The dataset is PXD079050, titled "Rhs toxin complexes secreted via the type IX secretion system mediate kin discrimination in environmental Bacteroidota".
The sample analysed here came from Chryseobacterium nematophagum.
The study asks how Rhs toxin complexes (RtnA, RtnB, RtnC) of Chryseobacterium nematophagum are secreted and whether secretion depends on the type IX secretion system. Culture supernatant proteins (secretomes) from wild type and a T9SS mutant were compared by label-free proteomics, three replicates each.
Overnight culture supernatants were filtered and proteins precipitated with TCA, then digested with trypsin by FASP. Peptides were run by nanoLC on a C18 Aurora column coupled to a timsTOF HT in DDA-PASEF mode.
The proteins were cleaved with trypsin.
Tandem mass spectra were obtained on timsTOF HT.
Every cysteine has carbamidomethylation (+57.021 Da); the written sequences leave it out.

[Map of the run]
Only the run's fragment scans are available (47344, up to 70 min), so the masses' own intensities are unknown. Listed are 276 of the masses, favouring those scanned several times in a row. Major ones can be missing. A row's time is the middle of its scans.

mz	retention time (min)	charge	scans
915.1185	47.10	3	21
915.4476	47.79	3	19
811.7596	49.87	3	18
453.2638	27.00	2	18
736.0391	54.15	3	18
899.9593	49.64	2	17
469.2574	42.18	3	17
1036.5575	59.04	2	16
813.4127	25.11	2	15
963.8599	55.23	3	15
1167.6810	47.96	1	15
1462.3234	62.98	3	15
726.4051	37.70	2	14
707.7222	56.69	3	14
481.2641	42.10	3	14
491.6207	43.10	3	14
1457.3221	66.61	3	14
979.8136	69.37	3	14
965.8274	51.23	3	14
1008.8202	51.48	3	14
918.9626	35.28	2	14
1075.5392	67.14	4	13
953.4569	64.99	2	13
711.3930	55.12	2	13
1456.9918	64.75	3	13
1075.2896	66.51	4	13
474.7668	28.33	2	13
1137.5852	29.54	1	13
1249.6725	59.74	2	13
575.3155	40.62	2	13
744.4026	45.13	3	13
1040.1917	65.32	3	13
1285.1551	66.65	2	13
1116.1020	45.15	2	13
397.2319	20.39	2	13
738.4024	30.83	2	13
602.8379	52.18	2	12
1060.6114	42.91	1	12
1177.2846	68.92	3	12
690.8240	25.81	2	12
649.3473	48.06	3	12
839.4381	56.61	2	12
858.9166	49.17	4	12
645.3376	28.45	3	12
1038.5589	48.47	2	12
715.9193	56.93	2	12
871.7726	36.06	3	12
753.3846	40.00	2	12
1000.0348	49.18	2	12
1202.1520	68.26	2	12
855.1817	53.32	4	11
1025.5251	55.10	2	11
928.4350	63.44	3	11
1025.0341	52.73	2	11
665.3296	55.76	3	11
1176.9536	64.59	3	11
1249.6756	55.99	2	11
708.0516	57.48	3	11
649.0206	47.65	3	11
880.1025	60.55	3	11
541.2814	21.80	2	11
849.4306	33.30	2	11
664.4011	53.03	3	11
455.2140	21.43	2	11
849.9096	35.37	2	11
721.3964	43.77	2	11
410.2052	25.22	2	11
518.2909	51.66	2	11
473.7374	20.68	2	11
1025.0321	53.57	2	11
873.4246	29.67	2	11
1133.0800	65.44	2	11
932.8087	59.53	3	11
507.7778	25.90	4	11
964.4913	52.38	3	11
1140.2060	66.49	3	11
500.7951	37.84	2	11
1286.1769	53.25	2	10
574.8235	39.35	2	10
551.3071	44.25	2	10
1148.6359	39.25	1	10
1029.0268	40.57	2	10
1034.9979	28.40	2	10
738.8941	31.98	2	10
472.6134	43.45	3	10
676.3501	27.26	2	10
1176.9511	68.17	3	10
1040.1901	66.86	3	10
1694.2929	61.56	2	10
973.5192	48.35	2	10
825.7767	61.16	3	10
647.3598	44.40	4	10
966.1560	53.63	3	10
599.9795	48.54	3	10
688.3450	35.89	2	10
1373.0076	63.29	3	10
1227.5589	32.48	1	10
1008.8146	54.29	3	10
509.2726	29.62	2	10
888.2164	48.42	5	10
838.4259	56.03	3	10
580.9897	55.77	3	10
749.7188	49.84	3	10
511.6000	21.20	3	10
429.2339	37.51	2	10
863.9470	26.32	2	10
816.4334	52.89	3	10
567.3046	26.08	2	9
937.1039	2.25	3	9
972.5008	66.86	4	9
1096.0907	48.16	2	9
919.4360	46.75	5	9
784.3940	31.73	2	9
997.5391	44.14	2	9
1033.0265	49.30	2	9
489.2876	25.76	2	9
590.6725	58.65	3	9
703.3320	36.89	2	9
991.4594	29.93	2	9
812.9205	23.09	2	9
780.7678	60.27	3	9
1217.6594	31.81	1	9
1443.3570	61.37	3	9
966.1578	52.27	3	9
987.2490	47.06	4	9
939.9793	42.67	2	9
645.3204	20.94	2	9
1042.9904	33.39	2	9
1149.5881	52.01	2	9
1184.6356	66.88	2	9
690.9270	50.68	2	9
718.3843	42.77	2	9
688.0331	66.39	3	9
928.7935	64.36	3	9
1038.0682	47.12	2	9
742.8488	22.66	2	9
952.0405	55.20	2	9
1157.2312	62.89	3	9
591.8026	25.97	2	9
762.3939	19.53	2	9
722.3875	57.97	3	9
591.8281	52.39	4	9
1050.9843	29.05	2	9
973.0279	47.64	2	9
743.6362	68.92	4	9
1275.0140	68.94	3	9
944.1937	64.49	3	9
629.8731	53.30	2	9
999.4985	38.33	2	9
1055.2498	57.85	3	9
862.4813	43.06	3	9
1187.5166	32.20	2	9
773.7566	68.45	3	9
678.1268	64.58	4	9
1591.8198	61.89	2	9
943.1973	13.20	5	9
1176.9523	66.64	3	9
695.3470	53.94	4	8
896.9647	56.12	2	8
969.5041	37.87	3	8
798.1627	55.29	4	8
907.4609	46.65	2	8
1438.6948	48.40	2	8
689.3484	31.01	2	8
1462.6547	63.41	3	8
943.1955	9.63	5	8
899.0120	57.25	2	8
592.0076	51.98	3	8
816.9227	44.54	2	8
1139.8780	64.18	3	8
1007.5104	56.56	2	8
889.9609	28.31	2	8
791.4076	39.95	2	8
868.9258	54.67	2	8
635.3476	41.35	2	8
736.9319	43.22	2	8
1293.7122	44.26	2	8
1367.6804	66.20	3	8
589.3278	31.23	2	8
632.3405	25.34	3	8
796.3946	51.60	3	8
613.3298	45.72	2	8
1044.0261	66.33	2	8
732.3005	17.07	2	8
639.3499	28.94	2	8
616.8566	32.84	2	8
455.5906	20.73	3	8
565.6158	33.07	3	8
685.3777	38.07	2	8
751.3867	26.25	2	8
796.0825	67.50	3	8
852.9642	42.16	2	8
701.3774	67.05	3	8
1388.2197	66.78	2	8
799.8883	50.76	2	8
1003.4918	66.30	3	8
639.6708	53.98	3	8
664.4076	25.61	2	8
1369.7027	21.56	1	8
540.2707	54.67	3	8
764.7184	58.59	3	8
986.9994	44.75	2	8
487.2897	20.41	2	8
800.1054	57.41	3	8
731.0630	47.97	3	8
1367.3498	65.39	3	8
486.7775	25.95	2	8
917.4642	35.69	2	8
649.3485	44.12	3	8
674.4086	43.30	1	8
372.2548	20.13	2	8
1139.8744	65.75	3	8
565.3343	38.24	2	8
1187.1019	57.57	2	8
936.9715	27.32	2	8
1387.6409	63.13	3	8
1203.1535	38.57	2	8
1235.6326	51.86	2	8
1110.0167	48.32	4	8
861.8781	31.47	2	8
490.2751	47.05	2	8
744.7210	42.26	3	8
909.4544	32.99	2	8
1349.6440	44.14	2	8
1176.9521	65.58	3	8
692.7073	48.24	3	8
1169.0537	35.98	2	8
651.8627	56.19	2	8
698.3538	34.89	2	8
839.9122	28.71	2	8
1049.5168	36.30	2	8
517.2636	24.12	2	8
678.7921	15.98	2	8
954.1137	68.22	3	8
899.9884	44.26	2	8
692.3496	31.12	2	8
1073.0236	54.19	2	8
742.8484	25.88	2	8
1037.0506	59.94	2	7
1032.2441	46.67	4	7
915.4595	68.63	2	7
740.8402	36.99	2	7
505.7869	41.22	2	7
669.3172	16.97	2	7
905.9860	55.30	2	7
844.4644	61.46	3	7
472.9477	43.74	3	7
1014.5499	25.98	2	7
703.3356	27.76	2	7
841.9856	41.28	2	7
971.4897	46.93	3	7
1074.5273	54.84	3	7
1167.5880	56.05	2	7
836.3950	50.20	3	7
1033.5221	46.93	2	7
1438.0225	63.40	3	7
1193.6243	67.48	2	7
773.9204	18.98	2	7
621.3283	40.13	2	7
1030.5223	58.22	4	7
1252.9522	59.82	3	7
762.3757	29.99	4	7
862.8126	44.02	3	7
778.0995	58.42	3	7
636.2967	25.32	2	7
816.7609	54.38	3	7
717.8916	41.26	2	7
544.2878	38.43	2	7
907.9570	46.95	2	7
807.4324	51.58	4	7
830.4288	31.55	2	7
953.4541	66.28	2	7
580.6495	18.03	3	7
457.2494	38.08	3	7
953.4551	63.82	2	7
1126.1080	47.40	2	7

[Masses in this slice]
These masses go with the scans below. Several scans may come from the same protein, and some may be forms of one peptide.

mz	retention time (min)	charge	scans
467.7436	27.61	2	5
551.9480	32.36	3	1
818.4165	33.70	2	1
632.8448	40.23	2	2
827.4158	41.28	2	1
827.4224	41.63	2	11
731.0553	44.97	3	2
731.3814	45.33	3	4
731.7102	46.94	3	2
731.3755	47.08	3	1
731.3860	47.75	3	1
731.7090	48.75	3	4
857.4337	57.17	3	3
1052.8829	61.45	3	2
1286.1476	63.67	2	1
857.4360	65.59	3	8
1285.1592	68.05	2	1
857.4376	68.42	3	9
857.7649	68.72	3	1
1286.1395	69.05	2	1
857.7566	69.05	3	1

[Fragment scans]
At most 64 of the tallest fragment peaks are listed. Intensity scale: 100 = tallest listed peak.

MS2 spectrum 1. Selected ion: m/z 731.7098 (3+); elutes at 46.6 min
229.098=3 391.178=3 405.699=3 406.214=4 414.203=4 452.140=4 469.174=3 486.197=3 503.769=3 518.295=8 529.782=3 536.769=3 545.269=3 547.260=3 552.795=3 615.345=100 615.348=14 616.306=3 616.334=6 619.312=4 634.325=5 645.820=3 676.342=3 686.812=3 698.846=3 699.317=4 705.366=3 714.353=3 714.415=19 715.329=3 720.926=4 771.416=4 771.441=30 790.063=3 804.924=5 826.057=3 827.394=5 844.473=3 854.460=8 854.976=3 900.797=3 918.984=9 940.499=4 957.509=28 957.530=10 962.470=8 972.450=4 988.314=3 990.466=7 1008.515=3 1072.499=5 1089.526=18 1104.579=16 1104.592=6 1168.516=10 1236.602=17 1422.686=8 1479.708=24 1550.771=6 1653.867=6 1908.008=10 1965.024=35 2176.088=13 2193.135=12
Matches: {"NNGAQ(+0.98)VNKYVFWGVPITQ(+0.98)R": 0.90, "NN(+0.98)GAQVNKYVFWGVPITQ(+0.98)R": 0.05}
Ions assigned (best match): 229.098 -> b2; 391.178 -> internal-FWG; 414.203 -> b8^2; 469.174 -> b5-NH3; 486.197 -> b5; 518.295 -> y4; 545.269 -> b10^2; 552.795 -> y9^2; 615.345 -> y5; 699.317 -> b7; 714.415 -> y6; 771.441 -> y7; 804.924 -> y13^2; 827.394 -> b8; 854.460 -> y14^2; 918.984 -> y15^2; 940.499 -> y8-NH3; 957.509 -> y8; 962.470 -> a9; 972.450 -> b9-H2O; 990.466 -> b9; 1072.499 -> b10-NH3; 1089.526 -> b10; 1104.579 -> y9; 1236.602 -> b11; 1422.686 -> b12; 1479.708 -> b13; 1908.008 -> y16; 1965.024 -> y17

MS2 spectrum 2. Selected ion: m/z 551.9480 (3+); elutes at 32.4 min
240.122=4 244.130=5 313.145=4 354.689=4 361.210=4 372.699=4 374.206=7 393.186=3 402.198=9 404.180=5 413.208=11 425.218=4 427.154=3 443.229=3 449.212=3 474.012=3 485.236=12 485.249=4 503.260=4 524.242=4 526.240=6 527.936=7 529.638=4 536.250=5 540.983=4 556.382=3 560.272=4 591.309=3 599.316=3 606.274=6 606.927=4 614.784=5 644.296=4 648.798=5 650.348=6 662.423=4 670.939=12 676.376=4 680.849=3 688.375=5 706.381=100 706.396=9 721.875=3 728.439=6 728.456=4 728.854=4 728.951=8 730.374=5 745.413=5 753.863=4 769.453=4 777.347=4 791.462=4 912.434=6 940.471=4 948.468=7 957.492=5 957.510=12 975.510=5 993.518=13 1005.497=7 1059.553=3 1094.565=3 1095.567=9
Matches: {"GTSGSAVTSSIPLSDFK": 0.60, "anything else": 0.40}
Ions assigned: 413.208 -> internal-PLSD; 560.272 -> b7; 591.309 -> y5-H2O; 688.375 -> y6-H2O; 706.381 -> y6; 948.468 -> b11; 975.510 -> y9-H2O; 993.518 -> y9; 1094.565 -> y10

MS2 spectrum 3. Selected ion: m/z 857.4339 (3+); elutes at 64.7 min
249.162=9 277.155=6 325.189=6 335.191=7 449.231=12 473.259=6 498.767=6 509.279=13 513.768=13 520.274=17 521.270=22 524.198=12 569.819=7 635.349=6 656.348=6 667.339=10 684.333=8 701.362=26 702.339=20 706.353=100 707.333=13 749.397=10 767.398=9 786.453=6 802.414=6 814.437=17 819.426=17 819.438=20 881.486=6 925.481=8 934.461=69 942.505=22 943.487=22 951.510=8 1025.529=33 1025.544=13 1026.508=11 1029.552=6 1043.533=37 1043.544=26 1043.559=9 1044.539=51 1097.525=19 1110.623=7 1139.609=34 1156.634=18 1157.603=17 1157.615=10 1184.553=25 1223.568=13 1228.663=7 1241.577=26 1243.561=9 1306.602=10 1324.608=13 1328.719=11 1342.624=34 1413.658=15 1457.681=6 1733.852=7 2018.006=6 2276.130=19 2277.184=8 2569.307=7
Matches: {"YLGPNGVLQTLATGSYDIWANTSK at M+1": 0.70, "YLGPNGVLQ(+0.98)TLATGSYDIWANTSK": 0.15, "anything else": 0.15}
Ions assigned (best match): 249.162 -> a2; 277.155 -> b2; 335.191 -> y3; 449.231 -> y4; 520.274 -> y5; 684.333 -> b7-NH3; 701.362 -> b7; 706.353 -> y6; 707.333 -> y13^2; 786.453 -> a8; 802.414 -> y7-NH3; 814.437 -> b8; 819.438 -> y7; 925.481 -> b9-NH3; 934.461 -> y8; 942.505 -> b9; 1025.544 -> b10-H2O; 1043.559 -> b10; 1097.525 -> y9; 1139.609 -> b11-NH3; 1156.634 -> b11; 1184.553 -> y10; 1223.568 -> y11-H2O; 1241.577 -> y11; 1324.608 -> y12-H2O; 1328.719 -> b13; 1342.624 -> y12; 1413.658 -> y13; 1733.852 -> b17-NH3; 2276.130 -> y22-NH3

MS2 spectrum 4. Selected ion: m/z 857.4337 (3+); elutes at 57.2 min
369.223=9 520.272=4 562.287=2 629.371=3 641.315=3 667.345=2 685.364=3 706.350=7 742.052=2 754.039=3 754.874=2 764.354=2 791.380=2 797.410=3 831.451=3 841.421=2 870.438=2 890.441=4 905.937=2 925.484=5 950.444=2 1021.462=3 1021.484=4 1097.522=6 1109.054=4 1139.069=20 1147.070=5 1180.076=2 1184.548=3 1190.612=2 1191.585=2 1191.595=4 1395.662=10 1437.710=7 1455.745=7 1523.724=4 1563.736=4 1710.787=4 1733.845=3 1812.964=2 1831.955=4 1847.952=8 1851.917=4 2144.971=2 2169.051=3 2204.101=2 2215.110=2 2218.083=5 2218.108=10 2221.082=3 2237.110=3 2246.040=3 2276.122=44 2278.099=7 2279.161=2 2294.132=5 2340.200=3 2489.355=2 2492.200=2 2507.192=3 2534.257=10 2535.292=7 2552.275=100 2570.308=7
Matches: {"YLGPN(+0.98)GVLQTLATGSYDIWANTSK": 0.60, "YLGPNGVLQ(+0.98)TLATGSYDIWANTSK": 0.15, "anything else": 0.25}
Ions assigned (best match): 520.272 -> y5; 706.350 -> y6; 754.874 -> y14-H2O^2; 797.410 -> b8-H2O; 925.484 -> b9-H2O; 1097.522 -> y9; 1139.069 -> y22-NH3^2; 1184.548 -> y10; 1395.662 -> y13-H2O; 1455.745 -> b15-H2O; 1733.845 -> b17-H2O; 1851.917 -> y17-NH3; 2218.083 -> b21-H2O; 2237.110 -> y21; 2276.122 -> y22-H2O; 2294.132 -> y22

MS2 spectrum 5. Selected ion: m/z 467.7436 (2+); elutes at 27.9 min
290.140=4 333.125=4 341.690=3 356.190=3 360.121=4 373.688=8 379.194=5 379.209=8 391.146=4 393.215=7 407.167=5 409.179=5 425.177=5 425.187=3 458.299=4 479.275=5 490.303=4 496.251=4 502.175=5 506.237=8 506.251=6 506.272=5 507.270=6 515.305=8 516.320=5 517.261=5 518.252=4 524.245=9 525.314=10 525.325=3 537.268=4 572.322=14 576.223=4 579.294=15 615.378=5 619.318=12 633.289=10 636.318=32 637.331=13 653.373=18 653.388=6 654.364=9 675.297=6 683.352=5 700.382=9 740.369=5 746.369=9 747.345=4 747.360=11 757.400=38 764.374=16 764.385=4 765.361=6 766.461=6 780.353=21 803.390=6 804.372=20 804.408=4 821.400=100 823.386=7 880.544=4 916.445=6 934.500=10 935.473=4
Matches: {"IGQGWM(+15.99)VK": 0.99}
Ions assigned: 356.190 -> b4; 393.215 -> y3; 572.322 -> y5-CH4SO; 579.294 -> y4; 636.318 -> y5; 747.345 -> y6-NH3; 757.400 -> y7-CH4SO; 764.374 -> y6; 804.372 -> y7-NH3; 821.400 -> y7

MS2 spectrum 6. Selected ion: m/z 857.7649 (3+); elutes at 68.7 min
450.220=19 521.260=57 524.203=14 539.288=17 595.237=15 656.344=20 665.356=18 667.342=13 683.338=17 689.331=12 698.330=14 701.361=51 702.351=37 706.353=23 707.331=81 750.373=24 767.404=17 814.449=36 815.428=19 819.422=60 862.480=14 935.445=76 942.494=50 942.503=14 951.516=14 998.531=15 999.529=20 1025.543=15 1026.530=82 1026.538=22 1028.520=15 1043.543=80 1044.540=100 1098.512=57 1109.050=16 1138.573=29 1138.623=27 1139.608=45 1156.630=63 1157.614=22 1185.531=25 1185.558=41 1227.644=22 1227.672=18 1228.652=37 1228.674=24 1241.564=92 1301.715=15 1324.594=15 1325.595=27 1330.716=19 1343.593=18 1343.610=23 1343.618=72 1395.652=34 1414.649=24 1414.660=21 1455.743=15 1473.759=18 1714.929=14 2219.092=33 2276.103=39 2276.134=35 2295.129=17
Matches: {"YLGPNGVLQTLATGSYDIWAN(+0.98)TSK at M+1": 0.85, "anything else": 0.15}
Ions assigned: 450.220 -> y4; 521.260 -> y5; 683.338 -> b7-H2O; 689.331 -> y6-H2O; 701.361 -> b7; 707.331 -> y6; 814.449 -> b8; 935.445 -> y8; 942.503 -> b9; 1025.543 -> b10-H2O; 1026.530 -> b10-NH3; 1026.538 -> b10-H2O iso1; 1043.543 -> b10; 1044.540 -> b10 iso1; 1098.512 -> y9; 1138.573 -> y22-H2O^2; 1138.623 -> b11-H2O; 1139.608 -> b11-NH3; 1156.630 -> b11; 1185.531 -> y10; 1227.672 -> b12; 1228.674 -> b12 iso1; 1325.595 -> y12-H2O; 1343.610 -> y12; 1414.649 -> y13; 1455.743 -> b15-NH3; 2219.092 -> b21-NH3; 2276.134 -> y22-H2O

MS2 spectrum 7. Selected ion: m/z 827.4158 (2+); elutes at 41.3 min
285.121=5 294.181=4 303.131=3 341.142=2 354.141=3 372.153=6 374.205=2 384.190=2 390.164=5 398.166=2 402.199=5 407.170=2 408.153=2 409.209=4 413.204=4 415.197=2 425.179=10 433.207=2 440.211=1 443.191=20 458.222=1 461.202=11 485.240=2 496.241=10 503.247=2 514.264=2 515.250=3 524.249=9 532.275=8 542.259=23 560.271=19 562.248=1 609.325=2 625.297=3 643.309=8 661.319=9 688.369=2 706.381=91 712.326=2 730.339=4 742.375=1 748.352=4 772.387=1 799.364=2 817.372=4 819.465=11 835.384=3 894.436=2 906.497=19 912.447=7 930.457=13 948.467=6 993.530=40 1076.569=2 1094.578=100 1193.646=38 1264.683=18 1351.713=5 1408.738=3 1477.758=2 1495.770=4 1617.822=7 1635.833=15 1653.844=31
Matches: {"GTSGSAVTSSIPLSDFK": 0.99}
Ions assigned: 285.121 -> b4-H2O; 294.181 -> y2; 303.131 -> b4; 372.153 -> b5-H2O; 390.164 -> b5; 409.209 -> y3; 413.204 -> internal-PLSD; 433.207 -> a6; 443.191 -> b6-H2O; 461.202 -> b6; 496.241 -> y4; 532.275 -> a7; 542.259 -> b7-H2O; 560.271 -> b7; 609.325 -> y5; 643.309 -> b8-H2O; 661.319 -> b8; 688.369 -> y6-H2O; 706.381 -> y6; 730.339 -> b9-H2O; 748.352 -> b9; 817.372 -> b10-H2O; 819.465 -> y7; 835.384 -> b10; 906.497 -> y8; 930.457 -> b11-H2O; 948.467 -> b11; 993.530 -> y9; 1076.569 -> y10-H2O; 1094.578 -> y10; 1193.646 -> y11; 1264.683 -> y12; 1351.713 -> y13; 1408.738 -> y14; 1477.758 -> y15-H2O; 1495.770 -> y15; 1653.844 -> p

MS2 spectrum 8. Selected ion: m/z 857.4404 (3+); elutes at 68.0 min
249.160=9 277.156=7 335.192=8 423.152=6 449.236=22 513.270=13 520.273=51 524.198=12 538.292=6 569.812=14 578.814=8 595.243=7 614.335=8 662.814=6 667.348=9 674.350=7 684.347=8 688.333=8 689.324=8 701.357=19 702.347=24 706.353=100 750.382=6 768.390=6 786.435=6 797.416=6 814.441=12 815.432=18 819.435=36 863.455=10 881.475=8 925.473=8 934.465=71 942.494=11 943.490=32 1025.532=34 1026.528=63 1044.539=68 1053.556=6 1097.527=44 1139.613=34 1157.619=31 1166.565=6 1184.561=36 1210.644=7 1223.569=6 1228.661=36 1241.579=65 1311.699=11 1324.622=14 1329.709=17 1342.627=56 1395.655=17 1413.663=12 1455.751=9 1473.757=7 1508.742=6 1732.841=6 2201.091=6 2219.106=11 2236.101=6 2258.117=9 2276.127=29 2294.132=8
Matches: {"YLGPN(+0.98)GVLQTLATGSYDIWANTSK": 0.90}
Ions assigned: 249.160 -> a2; 277.156 -> b2; 335.192 -> y3; 423.152 -> internal-GSYD; 449.236 -> y4; 520.273 -> y5; 662.814 -> y12-H2O^2; 674.350 -> a7; 689.324 -> y6-NH3; 702.347 -> b7; 706.353 -> y6; 797.416 -> b8-H2O; 815.432 -> b8; 819.435 -> y7; 925.473 -> b9-H2O; 934.465 -> y8; 943.490 -> b9; 1026.528 -> b10-H2O; 1044.539 -> b10; 1097.527 -> y9; 1139.613 -> b11-H2O; 1157.619 -> b11; 1184.561 -> y10; 1210.644 -> b12-H2O; 1223.569 -> y11-H2O; 1228.661 -> b12; 1241.579 -> y11; 1311.699 -> b13-H2O; 1324.622 -> y12-H2O; 1329.709 -> b13; 1342.627 -> y12; 1395.655 -> y13-H2O; 1413.663 -> y13; 1455.751 -> b15-H2O; 1473.757 -> b15; 1508.742 -> y14-H2O; 2236.101 -> b21; 2276.127 -> y22-H2O; 2294.132 -> y22

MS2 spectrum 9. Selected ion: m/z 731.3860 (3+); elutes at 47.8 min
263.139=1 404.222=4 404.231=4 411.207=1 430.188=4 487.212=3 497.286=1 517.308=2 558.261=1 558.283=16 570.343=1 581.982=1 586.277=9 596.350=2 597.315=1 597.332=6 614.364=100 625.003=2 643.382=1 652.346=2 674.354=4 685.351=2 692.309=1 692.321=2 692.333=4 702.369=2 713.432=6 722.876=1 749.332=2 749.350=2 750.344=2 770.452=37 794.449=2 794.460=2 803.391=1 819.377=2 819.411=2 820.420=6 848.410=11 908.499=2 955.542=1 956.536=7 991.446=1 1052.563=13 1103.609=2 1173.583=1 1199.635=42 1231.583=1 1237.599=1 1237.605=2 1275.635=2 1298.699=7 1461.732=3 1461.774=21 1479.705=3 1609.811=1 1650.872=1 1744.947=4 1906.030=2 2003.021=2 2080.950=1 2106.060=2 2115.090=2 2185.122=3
Compared with scan 1, this peptide measures about 0.97 Da lighter. Shared peaks include scan 1's b13. Shifted by that mass: that scan's y5 to 614.364, y6 to 713.432, y7 to 770.452, y8 to 956.536, y9 to 1103.609.
Matches: {"NN(+0.98)GAQVNKYVFWGVPITQR": 0.60, "N(+0.98)NGAQVNKYVFWGVPITQR": 0.15, "NNGAQVNKYVFWGVPITQR at M+1": 0.05, "anything else": 0.20}
Ions assigned (best match): 263.139 -> internal-YV; 404.222 -> y3; 517.308 -> y4; 596.350 -> y5-H2O; 597.332 -> y5-NH3; 614.364 -> y5; 674.354 -> y11-H2O^2; 713.432 -> y6; 770.452 -> y7; 956.536 -> y8; 1103.609 -> y9; 1479.705 -> b13; 1906.030 -> y16

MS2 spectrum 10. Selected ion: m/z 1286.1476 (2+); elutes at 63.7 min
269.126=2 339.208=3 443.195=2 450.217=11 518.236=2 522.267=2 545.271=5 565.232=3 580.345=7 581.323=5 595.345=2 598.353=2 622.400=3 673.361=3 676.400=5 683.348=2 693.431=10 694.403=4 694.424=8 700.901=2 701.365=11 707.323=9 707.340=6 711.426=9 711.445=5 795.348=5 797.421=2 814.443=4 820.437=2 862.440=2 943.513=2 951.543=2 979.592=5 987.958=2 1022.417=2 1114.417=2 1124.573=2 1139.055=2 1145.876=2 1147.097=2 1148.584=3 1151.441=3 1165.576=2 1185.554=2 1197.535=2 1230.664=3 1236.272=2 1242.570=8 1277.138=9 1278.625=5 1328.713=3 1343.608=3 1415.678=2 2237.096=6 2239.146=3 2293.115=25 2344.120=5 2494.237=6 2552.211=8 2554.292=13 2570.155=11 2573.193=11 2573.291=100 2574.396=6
Matches: {"YLGPNGVLQTLATGSYDIWAN(+0.98)TSK at M+1": 0.90}
Ions assigned: 450.217 -> y4; 545.271 -> b5; 673.361 -> a7; 683.348 -> b7-H2O; 701.365 -> b7; 707.340 -> y6; 797.421 -> b8-NH3; 814.443 -> b8; 1139.055 -> y22-NH3^2; 1185.554 -> y10; 1242.570 -> y11; 1277.138 -> p-NH3^2; 1328.713 -> b13; 1343.608 -> y12; 2237.096 -> y21

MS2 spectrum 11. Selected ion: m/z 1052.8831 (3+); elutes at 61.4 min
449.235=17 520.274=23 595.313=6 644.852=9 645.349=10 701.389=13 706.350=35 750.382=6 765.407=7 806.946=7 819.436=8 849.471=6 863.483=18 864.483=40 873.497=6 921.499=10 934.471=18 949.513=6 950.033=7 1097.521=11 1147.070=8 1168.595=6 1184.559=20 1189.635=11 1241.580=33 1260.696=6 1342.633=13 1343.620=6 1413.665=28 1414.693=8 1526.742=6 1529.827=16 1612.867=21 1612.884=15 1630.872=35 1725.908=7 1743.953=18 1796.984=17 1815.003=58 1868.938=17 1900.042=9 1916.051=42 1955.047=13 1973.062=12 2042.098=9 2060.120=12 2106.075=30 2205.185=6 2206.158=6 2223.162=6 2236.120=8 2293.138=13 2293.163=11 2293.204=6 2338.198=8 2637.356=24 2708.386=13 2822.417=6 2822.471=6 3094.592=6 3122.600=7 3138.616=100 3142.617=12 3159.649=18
Compared with scan 8, this peptide measures about 586.33 Da heavier. Shared peaks include that scan's y6, y7, y8, y9, y10, y11, y12 and y13. Shifted by that mass: scan 8's b9 to 1529.827 (b15 here), b10 to 1630.872 (b16 here), b11 to 1743.953 (b17 here), b12 to 1815.003 (b18 here), b13 to 1916.051 (b19 here).
Matches: {"SATSIKYLGPNGVLQTLATGSYDIWANTSK": 0.99}
Ions assigned: 449.235 -> y4; 520.274 -> y5; 595.313 -> b12^2; 644.852 -> b13^2; 645.349 -> b13^2 iso1; 701.389 -> b14^2; 706.350 -> y6; 765.407 -> b15^2; 806.946 -> b16-H2O^2; 819.436 -> y7; 863.483 -> b17-H2O^2; 864.483 -> b8; 921.499 -> b9; 934.471 -> y8; 949.513 -> b19-H2O^2; 1097.521 -> y9; 1147.070 -> y22^2; 1184.559 -> y10; 1189.635 -> b12; 1241.580 -> y11; 1342.633 -> y12; 1413.665 -> y13; 1526.742 -> y14; 1529.827 -> b15; 1612.867 -> b16-H2O; 1630.872 -> b16; 1743.953 -> b17; 1796.984 -> b18-H2O; 1815.003 -> b18; 1868.938 -> y17; 1916.051 -> b19; 1955.047 -> b20-H2O; 1973.062 -> b20; 2042.098 -> b21-H2O; 2060.120 -> b21; 2206.158 -> b22-NH3; 2223.162 -> b22; 2236.120 -> y21; 2293.138 -> y22; 2338.198 -> b23; 2637.356 -> b25; 2708.386 -> b26; 2822.417 -> b27

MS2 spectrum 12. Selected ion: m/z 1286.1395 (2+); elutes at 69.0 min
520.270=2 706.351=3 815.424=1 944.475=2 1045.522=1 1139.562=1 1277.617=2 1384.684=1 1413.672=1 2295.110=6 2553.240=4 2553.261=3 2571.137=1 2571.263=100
Compared with scan 8, this peptide measures about 0.97 Da heavier. Recurring here: scan 8's b8, y5, y6 and y13. Shifted by that mass: that scan's b9 to 944.475, b10 to 1045.522, y22 to 2295.110.
Matches: {"YLGPN(+0.98)GVLQ(+0.98)TLATGSYDIWANTSK": 0.80, "anything else": 0.20}
Ions assigned: 520.270 -> y5; 706.351 -> y6; 815.424 -> b8; 944.475 -> b9; 1045.522 -> b10; 1139.562 -> y22-NH3^2; 1277.617 -> p-NH3^2; 1413.672 -> y13; 2295.110 -> y22; 2571.263 -> p

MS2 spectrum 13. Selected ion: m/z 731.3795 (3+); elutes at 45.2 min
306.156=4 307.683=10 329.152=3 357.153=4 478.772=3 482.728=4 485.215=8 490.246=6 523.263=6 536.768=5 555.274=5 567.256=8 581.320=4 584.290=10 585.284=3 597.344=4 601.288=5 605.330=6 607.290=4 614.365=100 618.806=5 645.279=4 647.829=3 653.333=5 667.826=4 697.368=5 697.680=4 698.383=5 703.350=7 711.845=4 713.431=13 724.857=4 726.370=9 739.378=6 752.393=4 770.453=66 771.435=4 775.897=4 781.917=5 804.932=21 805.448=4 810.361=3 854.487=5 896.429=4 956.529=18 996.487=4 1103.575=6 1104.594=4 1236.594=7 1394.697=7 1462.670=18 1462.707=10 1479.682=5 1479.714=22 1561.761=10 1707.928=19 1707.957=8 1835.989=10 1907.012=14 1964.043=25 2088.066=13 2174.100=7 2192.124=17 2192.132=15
Against scan 1, the neutral mass is about 0.99 Da lighter. Recurring here: that scan's b11, b13 and y13^2. Moved by the same mass: that scan's b5 to 485.215, y5 to 614.365, y6 to 713.431, y7 to 770.453, y8 to 956.529.
Matches: {"NNGAQVN(+0.98)KYVFWGVPITQR": 0.60, "anything else": 0.40}
Ions assigned: 307.683 -> y5^2; 357.153 -> b4; 478.772 -> y8^2; 485.215 -> b5; 490.246 -> internal-VFWG; 567.256 -> b6-NH3; 597.344 -> y5-NH3; 614.365 -> y5; 618.806 -> b11^2; 711.845 -> b12^2; 713.431 -> y6; 770.453 -> y7; 804.932 -> y13^2; 956.529 -> y8; 1236.594 -> b11; 1462.670 -> b13-NH3; 1479.714 -> b13; 1561.761 -> b14-NH3; 1707.928 -> y14; 1835.989 -> y15; 1907.012 -> y16; 1964.043 -> y17; 2192.132 -> p

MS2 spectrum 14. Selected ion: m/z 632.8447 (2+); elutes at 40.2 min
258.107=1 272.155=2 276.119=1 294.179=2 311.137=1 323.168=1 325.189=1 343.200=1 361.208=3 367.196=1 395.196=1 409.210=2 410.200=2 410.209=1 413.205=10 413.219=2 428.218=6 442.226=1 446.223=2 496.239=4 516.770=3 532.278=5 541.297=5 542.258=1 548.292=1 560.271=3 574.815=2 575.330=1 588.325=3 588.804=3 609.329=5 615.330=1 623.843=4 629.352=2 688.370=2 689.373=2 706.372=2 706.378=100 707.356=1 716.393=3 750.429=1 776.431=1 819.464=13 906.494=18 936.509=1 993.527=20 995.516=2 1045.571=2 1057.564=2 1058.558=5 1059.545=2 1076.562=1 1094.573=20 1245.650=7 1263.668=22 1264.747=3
Against scan 7, the neutral mass is about 389.14 Da lighter. Recurring here: scan 7's y3, y4, y5, y6, y7, y8, y9 and y10.
Matches: {"AVTSSIPLSDFK": 0.99}
Ions assigned: 258.107 -> internal-TSS-H2O; 272.155 -> b3; 276.119 -> internal-TSS; 294.179 -> y2; 409.210 -> y3; 413.205 -> internal-PLSD; 428.218 -> b5-H2O; 446.223 -> b5; 496.239 -> y4; 541.297 -> b6-H2O; 560.271 -> internal-PLSDF; 588.325 -> y11-H2O^2; 588.804 -> y11-NH3^2; 609.329 -> y5; 623.843 -> p-H2O^2; 688.370 -> y6-H2O; 706.378 -> y6; 819.464 -> y7; 906.494 -> y8; 993.527 -> y9; 1076.562 -> y10-H2O; 1094.573 -> y10

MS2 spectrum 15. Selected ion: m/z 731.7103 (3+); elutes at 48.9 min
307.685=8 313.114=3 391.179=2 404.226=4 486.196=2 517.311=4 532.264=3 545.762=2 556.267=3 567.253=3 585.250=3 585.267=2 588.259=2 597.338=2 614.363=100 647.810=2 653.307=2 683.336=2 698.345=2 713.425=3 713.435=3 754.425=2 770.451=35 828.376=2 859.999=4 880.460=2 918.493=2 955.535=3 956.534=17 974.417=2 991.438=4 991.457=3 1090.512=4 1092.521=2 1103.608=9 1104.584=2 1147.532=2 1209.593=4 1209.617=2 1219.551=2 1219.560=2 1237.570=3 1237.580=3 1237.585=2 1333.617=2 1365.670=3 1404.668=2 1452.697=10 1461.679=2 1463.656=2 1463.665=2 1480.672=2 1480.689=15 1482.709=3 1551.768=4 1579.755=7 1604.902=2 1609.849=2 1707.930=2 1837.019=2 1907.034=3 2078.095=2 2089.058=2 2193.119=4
Matches: {"NN(+0.98)GAQVN(+0.98)KYVFWGVPITQR": 0.70, "N(+0.98)NGAQVN(+0.98)KYVFWGVPITQR": 0.25}
Ions assigned (best match): 307.685 -> y5^2; 391.179 -> internal-FWG; 404.226 -> y3; 486.196 -> b5; 517.311 -> y4; 545.762 -> b10^2; 567.253 -> b6-H2O; 585.267 -> b6; 597.338 -> y5-NH3; 614.363 -> y5; 713.435 -> y6; 770.451 -> y7; 828.376 -> b8; 918.493 -> y15^2; 956.534 -> y8; 974.417 -> b9-NH3; 991.457 -> b9; 1090.512 -> b10; 1103.608 -> y9; 1209.593 -> a11; 1219.560 -> b11-H2O; 1237.585 -> b11; 1452.697 -> a13; 1463.656 -> b13-NH3; 1480.689 -> b13; 1551.768 -> a14; 1579.755 -> b14; 1707.930 -> y14; 1907.034 -> y16; 2193.119 -> p

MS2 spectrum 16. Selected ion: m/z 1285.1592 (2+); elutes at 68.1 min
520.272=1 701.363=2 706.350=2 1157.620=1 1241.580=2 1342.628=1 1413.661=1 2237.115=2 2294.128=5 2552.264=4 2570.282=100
Compared with scan 8, this peptide measures about 1.00 Da lighter. The peaks in common include scan 8's y5, y6, y11, y12 and y13. Shifted by that mass: that scan's b7 to 701.363.
Matches: {"YLGPNGVLQTLATGSYDIWANTSK": 0.90}
Ions assigned: 520.272 -> y5; 701.363 -> b7; 706.350 -> y6; 1241.580 -> y11; 1342.628 -> y12; 1413.661 -> y13

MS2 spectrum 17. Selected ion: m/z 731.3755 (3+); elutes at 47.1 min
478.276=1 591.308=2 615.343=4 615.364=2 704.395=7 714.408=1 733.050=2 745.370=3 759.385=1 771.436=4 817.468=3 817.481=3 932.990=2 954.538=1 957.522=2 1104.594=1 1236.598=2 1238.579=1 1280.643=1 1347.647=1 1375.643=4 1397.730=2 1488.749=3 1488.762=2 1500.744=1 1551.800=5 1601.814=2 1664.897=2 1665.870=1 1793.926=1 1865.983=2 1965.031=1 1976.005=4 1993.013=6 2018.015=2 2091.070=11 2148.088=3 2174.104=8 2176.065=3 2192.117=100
Compared with scan 1, the neutral mass is about 1.00 Da lighter. Recurring here: scan 1's y5, y6, y7, y8 and y9.
Matches: {"NNGAQVNKYVFWGVPITQ(+0.98)R": 0.75, "anything else": 0.25}
Ions assigned: 615.343 -> y5; 714.408 -> y6; 771.436 -> y7; 957.522 -> y8; 1104.594 -> y9; 2018.015 -> b18; 2192.117 -> p

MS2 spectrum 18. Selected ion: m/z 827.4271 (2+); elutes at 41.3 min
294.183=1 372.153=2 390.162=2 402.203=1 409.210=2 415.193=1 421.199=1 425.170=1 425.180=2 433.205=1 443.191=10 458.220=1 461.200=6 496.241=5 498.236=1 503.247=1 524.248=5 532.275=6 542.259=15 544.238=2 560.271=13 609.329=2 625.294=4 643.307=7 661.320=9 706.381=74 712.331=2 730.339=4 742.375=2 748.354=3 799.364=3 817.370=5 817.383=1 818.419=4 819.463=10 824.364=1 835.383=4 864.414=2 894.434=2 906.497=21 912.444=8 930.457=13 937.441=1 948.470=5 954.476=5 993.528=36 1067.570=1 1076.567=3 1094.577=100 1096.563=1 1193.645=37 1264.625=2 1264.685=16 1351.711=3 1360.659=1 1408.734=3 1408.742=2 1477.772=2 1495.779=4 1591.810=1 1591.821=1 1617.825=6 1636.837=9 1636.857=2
Same precursor as scan 7 and at about the same time. Shared peaks include that scan's y8, y9, y10, y11, y12, y13, y14 and y15.
Matches: {"GTSGSAVTSSIPLSDFK": 0.99}
Ions assigned: 294.183 -> y2; 372.153 -> b5-H2O; 390.162 -> b5; 409.210 -> y3; 433.205 -> a6; 443.191 -> b6-H2O; 461.200 -> b6; 496.241 -> y4; 532.275 -> a7; 542.259 -> b7-H2O; 560.271 -> b7; 609.329 -> y5; 643.307 -> b8-H2O; 661.320 -> b8; 706.381 -> y6; 730.339 -> b9-H2O; 748.354 -> b9; 817.370 -> b10-H2O; 818.419 -> p-H2O^2; 819.463 -> y7; 835.383 -> b10; 906.497 -> y8; 930.457 -> b11-H2O; 948.470 -> b11; 993.528 -> y9; 1076.567 -> y10-H2O; 1094.577 -> y10; 1193.645 -> y11; 1264.685 -> y12; 1351.711 -> y13; 1360.659 -> b15; 1408.734 -> y14; 1477.772 -> y15-H2O; 1495.779 -> y15

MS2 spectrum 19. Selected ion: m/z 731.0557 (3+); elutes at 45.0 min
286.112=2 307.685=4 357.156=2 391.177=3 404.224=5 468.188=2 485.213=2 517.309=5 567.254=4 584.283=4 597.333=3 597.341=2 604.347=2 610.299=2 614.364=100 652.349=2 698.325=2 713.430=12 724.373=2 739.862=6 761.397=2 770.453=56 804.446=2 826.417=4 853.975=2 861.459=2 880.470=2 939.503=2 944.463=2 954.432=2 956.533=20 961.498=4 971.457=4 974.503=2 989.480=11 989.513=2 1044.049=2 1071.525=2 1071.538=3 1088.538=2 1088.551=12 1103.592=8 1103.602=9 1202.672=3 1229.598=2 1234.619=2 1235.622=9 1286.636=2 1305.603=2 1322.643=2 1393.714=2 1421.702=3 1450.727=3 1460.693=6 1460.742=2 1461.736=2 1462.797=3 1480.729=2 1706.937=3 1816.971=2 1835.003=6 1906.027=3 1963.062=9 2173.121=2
Matches: {"NNGAQVNKYVFWGVPITQR": 0.99}
Ions assigned: 286.112 -> b3; 307.685 -> y5^2; 357.156 -> b4; 391.177 -> internal-FWG; 404.224 -> y3; 468.188 -> b5-NH3; 485.213 -> b5; 517.309 -> y4; 567.254 -> b6-NH3; 584.283 -> b6; 597.333 -> y5-NH3; 614.364 -> y5; 698.325 -> b7; 713.430 -> y6; 739.862 -> b13^2; 770.453 -> y7; 804.446 -> y13^2; 826.417 -> b8; 853.975 -> y14^2; 939.503 -> y8-NH3; 956.533 -> y8; 989.480 -> b9; 1071.525 -> b10-NH3; 1088.551 -> b10; 1103.602 -> y9; 1202.672 -> y10; 1235.622 -> b11; 1421.702 -> b12; 1706.937 -> y14; 1816.971 -> y15-H2O; 1835.003 -> y15; 1906.027 -> y16; 1963.062 -> y17

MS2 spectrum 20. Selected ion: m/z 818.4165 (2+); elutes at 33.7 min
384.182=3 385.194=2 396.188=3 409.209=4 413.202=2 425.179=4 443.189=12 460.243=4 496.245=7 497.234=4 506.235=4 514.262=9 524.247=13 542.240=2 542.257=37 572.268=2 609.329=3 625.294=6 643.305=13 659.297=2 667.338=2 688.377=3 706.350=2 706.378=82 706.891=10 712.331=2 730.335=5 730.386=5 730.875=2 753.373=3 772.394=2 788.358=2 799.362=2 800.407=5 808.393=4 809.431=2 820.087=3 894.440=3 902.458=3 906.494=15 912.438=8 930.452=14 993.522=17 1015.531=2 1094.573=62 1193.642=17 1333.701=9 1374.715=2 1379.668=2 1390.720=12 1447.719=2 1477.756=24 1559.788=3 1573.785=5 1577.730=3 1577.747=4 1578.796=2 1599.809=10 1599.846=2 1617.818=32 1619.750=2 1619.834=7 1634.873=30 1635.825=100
Compared with scan 7, the neutral mass is about 18.00 Da lighter. Recurring here: that scan's y3, y4, y5, y6, y8, y9, y10 and y11. Shifted by that mass: that scan's b8 to 643.305, b11 to 930.452, y13 to 1333.701, y14 to 1390.720, y15 to 1477.756.
Matches: {"GTSGS(-18.01)AVTSSIPLSDFK": 0.85, "anything else": 0.15}
Ions assigned: 409.209 -> y3; 413.202 -> internal-PLSD; 425.179 -> b6-H2O; 443.189 -> b6; 496.245 -> y4; 514.262 -> a7; 524.247 -> b7-H2O; 542.257 -> b7; 609.329 -> y5; 625.294 -> b8-H2O; 643.305 -> b8; 706.378 -> y6; 712.331 -> b9-H2O; 730.335 -> b9; 730.875 -> y15-NH3^2; 799.362 -> b10-H2O; 902.458 -> a11; 906.494 -> y8; 912.438 -> b11-H2O; 930.452 -> b11; 993.522 -> y9; 1094.573 -> y10; 1193.642 -> y11; 1333.701 -> y13; 1390.720 -> y14; 1477.756 -> y15; 1578.796 -> y16; 1635.825 -> p

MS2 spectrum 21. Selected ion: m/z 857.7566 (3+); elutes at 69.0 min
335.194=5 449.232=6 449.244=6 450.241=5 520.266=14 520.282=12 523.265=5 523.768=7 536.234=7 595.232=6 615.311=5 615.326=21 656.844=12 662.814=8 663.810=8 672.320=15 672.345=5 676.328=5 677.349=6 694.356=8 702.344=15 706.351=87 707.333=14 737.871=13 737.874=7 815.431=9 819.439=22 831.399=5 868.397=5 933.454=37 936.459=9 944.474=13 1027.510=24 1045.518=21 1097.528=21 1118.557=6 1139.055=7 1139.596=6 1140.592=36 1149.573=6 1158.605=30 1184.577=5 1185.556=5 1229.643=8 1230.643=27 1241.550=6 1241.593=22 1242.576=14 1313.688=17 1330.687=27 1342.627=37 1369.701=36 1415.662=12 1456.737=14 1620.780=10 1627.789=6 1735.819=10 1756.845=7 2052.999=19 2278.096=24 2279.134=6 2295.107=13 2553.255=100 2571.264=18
Compared with scan 8, this peptide measures about 0.95 Da heavier. Shared peaks include that scan's y4, y5, y6, y7, y9, y10, y11 and y12. Moved by the same mass: that scan's b13 to 1330.687, y22 to 2295.107.
Matches: {"YLGPN(+0.98)GVLQ(+0.98)TLATGSYDIWANTSK": 0.90}
Ions assigned: 335.194 -> y3; 449.232 -> y4; 520.266 -> y5; 662.814 -> y12-H2O^2; 702.344 -> b7; 706.351 -> y6; 707.333 -> y13^2; 815.431 -> b8; 819.439 -> y7; 944.474 -> b9; 1027.510 -> b10-H2O; 1045.518 -> b10; 1097.528 -> y9; 1139.055 -> y22-H2O^2; 1140.592 -> b11-H2O; 1158.605 -> b11; 1184.577 -> y10; 1229.643 -> b12; 1241.593 -> y11; 1330.687 -> b13; 1342.627 -> y12; 1369.701 -> b14-H2O; 1456.737 -> b15-H2O; 1620.780 -> b16-NH3; 1627.789 -> y15; 1735.819 -> b17-NH3; 1756.845 -> y16; 2278.096 -> y22-NH3; 2295.107 -> y22; 2571.264 -> p

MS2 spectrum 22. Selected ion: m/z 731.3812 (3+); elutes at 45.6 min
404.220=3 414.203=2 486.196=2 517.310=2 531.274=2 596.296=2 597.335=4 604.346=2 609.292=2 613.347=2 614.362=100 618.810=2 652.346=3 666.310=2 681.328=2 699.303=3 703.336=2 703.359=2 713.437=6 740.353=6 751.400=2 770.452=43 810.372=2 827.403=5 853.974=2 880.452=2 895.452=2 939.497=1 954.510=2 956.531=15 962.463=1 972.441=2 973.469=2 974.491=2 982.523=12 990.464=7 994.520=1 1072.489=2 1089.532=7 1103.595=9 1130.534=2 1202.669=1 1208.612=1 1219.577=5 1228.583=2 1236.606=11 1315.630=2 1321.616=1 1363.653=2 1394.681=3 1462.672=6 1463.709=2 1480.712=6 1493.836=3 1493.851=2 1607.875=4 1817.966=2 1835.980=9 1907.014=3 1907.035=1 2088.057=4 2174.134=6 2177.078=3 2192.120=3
Against scan 1, this peptide measures about 0.99 Da lighter. Shared peaks include scan 1's b5, b7, b8, b8^2, b9, b10 and b11. Moved by the same mass: scan 1's y4 to 517.310, y5 to 614.362, y6 to 713.437, y7 to 770.452, y8 to 956.531.
Matches: {"NNGAQ(+0.98)VNKYVFWGVPITQR": 0.90, "NN(+0.98)GAQVNKYVFWGVPITQR": 0.05}
Ions assigned (best match): 404.220 -> y3; 414.203 -> b8^2; 486.196 -> b5; 517.310 -> y4; 597.335 -> y5-NH3; 614.362 -> y5; 618.810 -> b11^2; 699.303 -> b7; 703.336 -> b12-NH3^2; 713.437 -> y6; 740.353 -> b13^2; 770.452 -> y7; 810.372 -> b8-NH3; 827.403 -> b8; 853.974 -> y14^2; 939.497 -> y8-NH3; 956.531 -> y8; 962.463 -> a9; 972.441 -> b9-H2O; 982.523 -> y17^2; 990.464 -> b9; 1089.532 -> b10; 1103.595 -> y9; 1202.669 -> y10; 1208.612 -> a11; 1219.577 -> b11-NH3; 1236.606 -> b11; 1462.672 -> b13-NH3; 1493.836 -> y12; 1607.875 -> y13; 1817.966 -> y15-H2O; 1835.980 -> y15; 1907.014 -> y16; 2192.120 -> p

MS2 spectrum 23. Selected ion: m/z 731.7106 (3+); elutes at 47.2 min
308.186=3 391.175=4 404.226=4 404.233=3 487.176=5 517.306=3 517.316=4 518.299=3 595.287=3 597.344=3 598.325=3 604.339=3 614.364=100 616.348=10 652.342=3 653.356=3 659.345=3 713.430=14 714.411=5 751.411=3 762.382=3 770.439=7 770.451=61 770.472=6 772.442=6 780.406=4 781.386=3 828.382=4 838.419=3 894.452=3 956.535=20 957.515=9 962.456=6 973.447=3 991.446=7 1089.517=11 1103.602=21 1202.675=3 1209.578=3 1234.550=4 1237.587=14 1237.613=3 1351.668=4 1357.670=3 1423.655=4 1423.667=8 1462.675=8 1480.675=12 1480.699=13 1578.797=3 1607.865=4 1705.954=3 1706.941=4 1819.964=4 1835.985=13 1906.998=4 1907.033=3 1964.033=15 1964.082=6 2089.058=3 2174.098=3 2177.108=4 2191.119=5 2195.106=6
Against scan 22, the neutral mass is about 0.99 Da heavier. Shared peaks include scan 22's y4, y5, y6, y7, y8, y9, y10 and y13. Moved by the same mass: that scan's b5 to 487.176, b8 to 828.382, b9 to 991.446, b11 to 1237.587.
Matches: {"N(+0.98)N(+0.98)GAQVNKYVFWGVPITQR": 0.65, "NN(+0.98)GAQ(+0.98)VNKYVFWGVPITQR": 0.20, "N(+0.98)NGAQ(+0.98)VNKYVFWGVPITQR": 0.15}
Ions assigned (best match): 391.175 -> internal-FWG; 404.226 -> y3; 487.176 -> b5; 517.306 -> y4; 597.344 -> y5-NH3; 614.364 -> y5; 713.430 -> y6; 770.451 -> y7; 781.386 -> b14-H2O^2; 828.382 -> b8; 956.535 -> y8; 973.447 -> b9-H2O; 991.446 -> b9; 1103.602 -> y9; 1202.675 -> y10; 1237.587 -> b11; 1423.667 -> b12; 1462.675 -> b13-H2O; 1480.675 -> b13; 1607.865 -> y13; 1706.941 -> y14

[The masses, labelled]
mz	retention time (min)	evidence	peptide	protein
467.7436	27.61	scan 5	IGQGWM(+15.99)VK	T9SS C-terminal target domain-containing protein (A0A3M7LFJ5)
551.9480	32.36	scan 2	GTSGSAVTSSIPLSDFK (uncertain)	T9SS C-terminal target domain-containing protein (A0A3M7LFJ5), if the peptide is right
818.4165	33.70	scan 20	GTSGS(-18.01)AVTSSIPLSDFK	T9SS C-terminal target domain-containing protein (A0A3M7LFJ5)
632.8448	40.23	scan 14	AVTSSIPLSDFK	T9SS C-terminal target domain-containing protein (A0A3M7LFJ5)
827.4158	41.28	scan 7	GTSGSAVTSSIPLSDFK	T9SS C-terminal target domain-containing protein (A0A3M7LFJ5)
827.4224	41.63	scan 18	GTSGSAVTSSIPLSDFK	T9SS C-terminal target domain-containing protein (A0A3M7LFJ5)
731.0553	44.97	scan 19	NNGAQVNKYVFWGVPITQR	T9SS C-terminal target domain-containing protein (A0A3M7LFJ5)
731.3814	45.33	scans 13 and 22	NNGAQ(+0.98)VNKYVFWGVPITQR (site uncertain)	T9SS C-terminal target domain-containing protein (A0A3M7LFJ5)
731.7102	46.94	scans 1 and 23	NNGAQ(+0.98)VNKYVFWGVPITQ(+0.98)R (site uncertain)	T9SS C-terminal target domain-containing protein (A0A3M7LFJ5)
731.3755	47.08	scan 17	NNGAQVNKYVFWGVPITQ(+0.98)R (uncertain)	T9SS C-terminal target domain-containing protein (A0A3M7LFJ5), if the peptide is right
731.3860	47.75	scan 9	NN(+0.98)GAQVNKYVFWGVPITQR (uncertain)	T9SS C-terminal target domain-containing protein (A0A3M7LFJ5), if the peptide is right
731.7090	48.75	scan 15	NN(+0.98)GAQVN(+0.98)KYVFWGVPITQR (site uncertain)	T9SS C-terminal target domain-containing protein (A0A3M7LFJ5)
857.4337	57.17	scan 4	YLGPN(+0.98)GVLQTLATGSYDIWANTSK (uncertain)	T9SS C-terminal target domain-containing protein (A0A3M7LFJ5), if the peptide is right
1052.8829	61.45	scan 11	SATSIKYLGPNGVLQTLATGSYDIWANTSK	T9SS C-terminal target domain-containing protein (A0A3M7LFJ5)
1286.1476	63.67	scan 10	YLGPNGVLQTLATGSYDIWAN(+0.98)TSK at M+1	T9SS C-terminal target domain-containing protein (A0A3M7LFJ5)
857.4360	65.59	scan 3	YLGPNGVLQTLATGSYDIWANTSK at M+1 (uncertain)	T9SS C-terminal target domain-containing protein (A0A3M7LFJ5)
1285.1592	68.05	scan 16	YLGPNGVLQTLATGSYDIWANTSK	T9SS C-terminal target domain-containing protein (A0A3M7LFJ5)
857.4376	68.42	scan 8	YLGPN(+0.98)GVLQTLATGSYDIWANTSK	T9SS C-terminal target domain-containing protein (A0A3M7LFJ5)
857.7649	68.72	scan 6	YLGPNGVLQTLATGSYDIWAN(+0.98)TSK at M+1	T9SS C-terminal target domain-containing protein (A0A3M7LFJ5)
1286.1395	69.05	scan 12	YLGPN(+0.98)GVLQ(+0.98)TLATGSYDIWANTSK (uncertain)	T9SS C-terminal target domain-containing protein (A0A3M7LFJ5), if the peptide is right
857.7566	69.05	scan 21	YLGPN(+0.98)GVLQ(+0.98)TLATGSYDIWANTSK	T9SS C-terminal target domain-containing protein (A0A3M7LFJ5)

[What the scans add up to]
- Scans 1, 3, 5, 6, 7, 8, 10, 11, 14, 15, 16, 18, 19, 20, 21, 22 and 23: 6 peptides of T9SS C-terminal target domain-containing protein (D1632_04965, A0A3M7LFJ5). These scans cover residues 160-206, 383-401 and 550-557 of its 806 residues. Scans 2, 4, 9, 12, 13 and 17 may belong here too.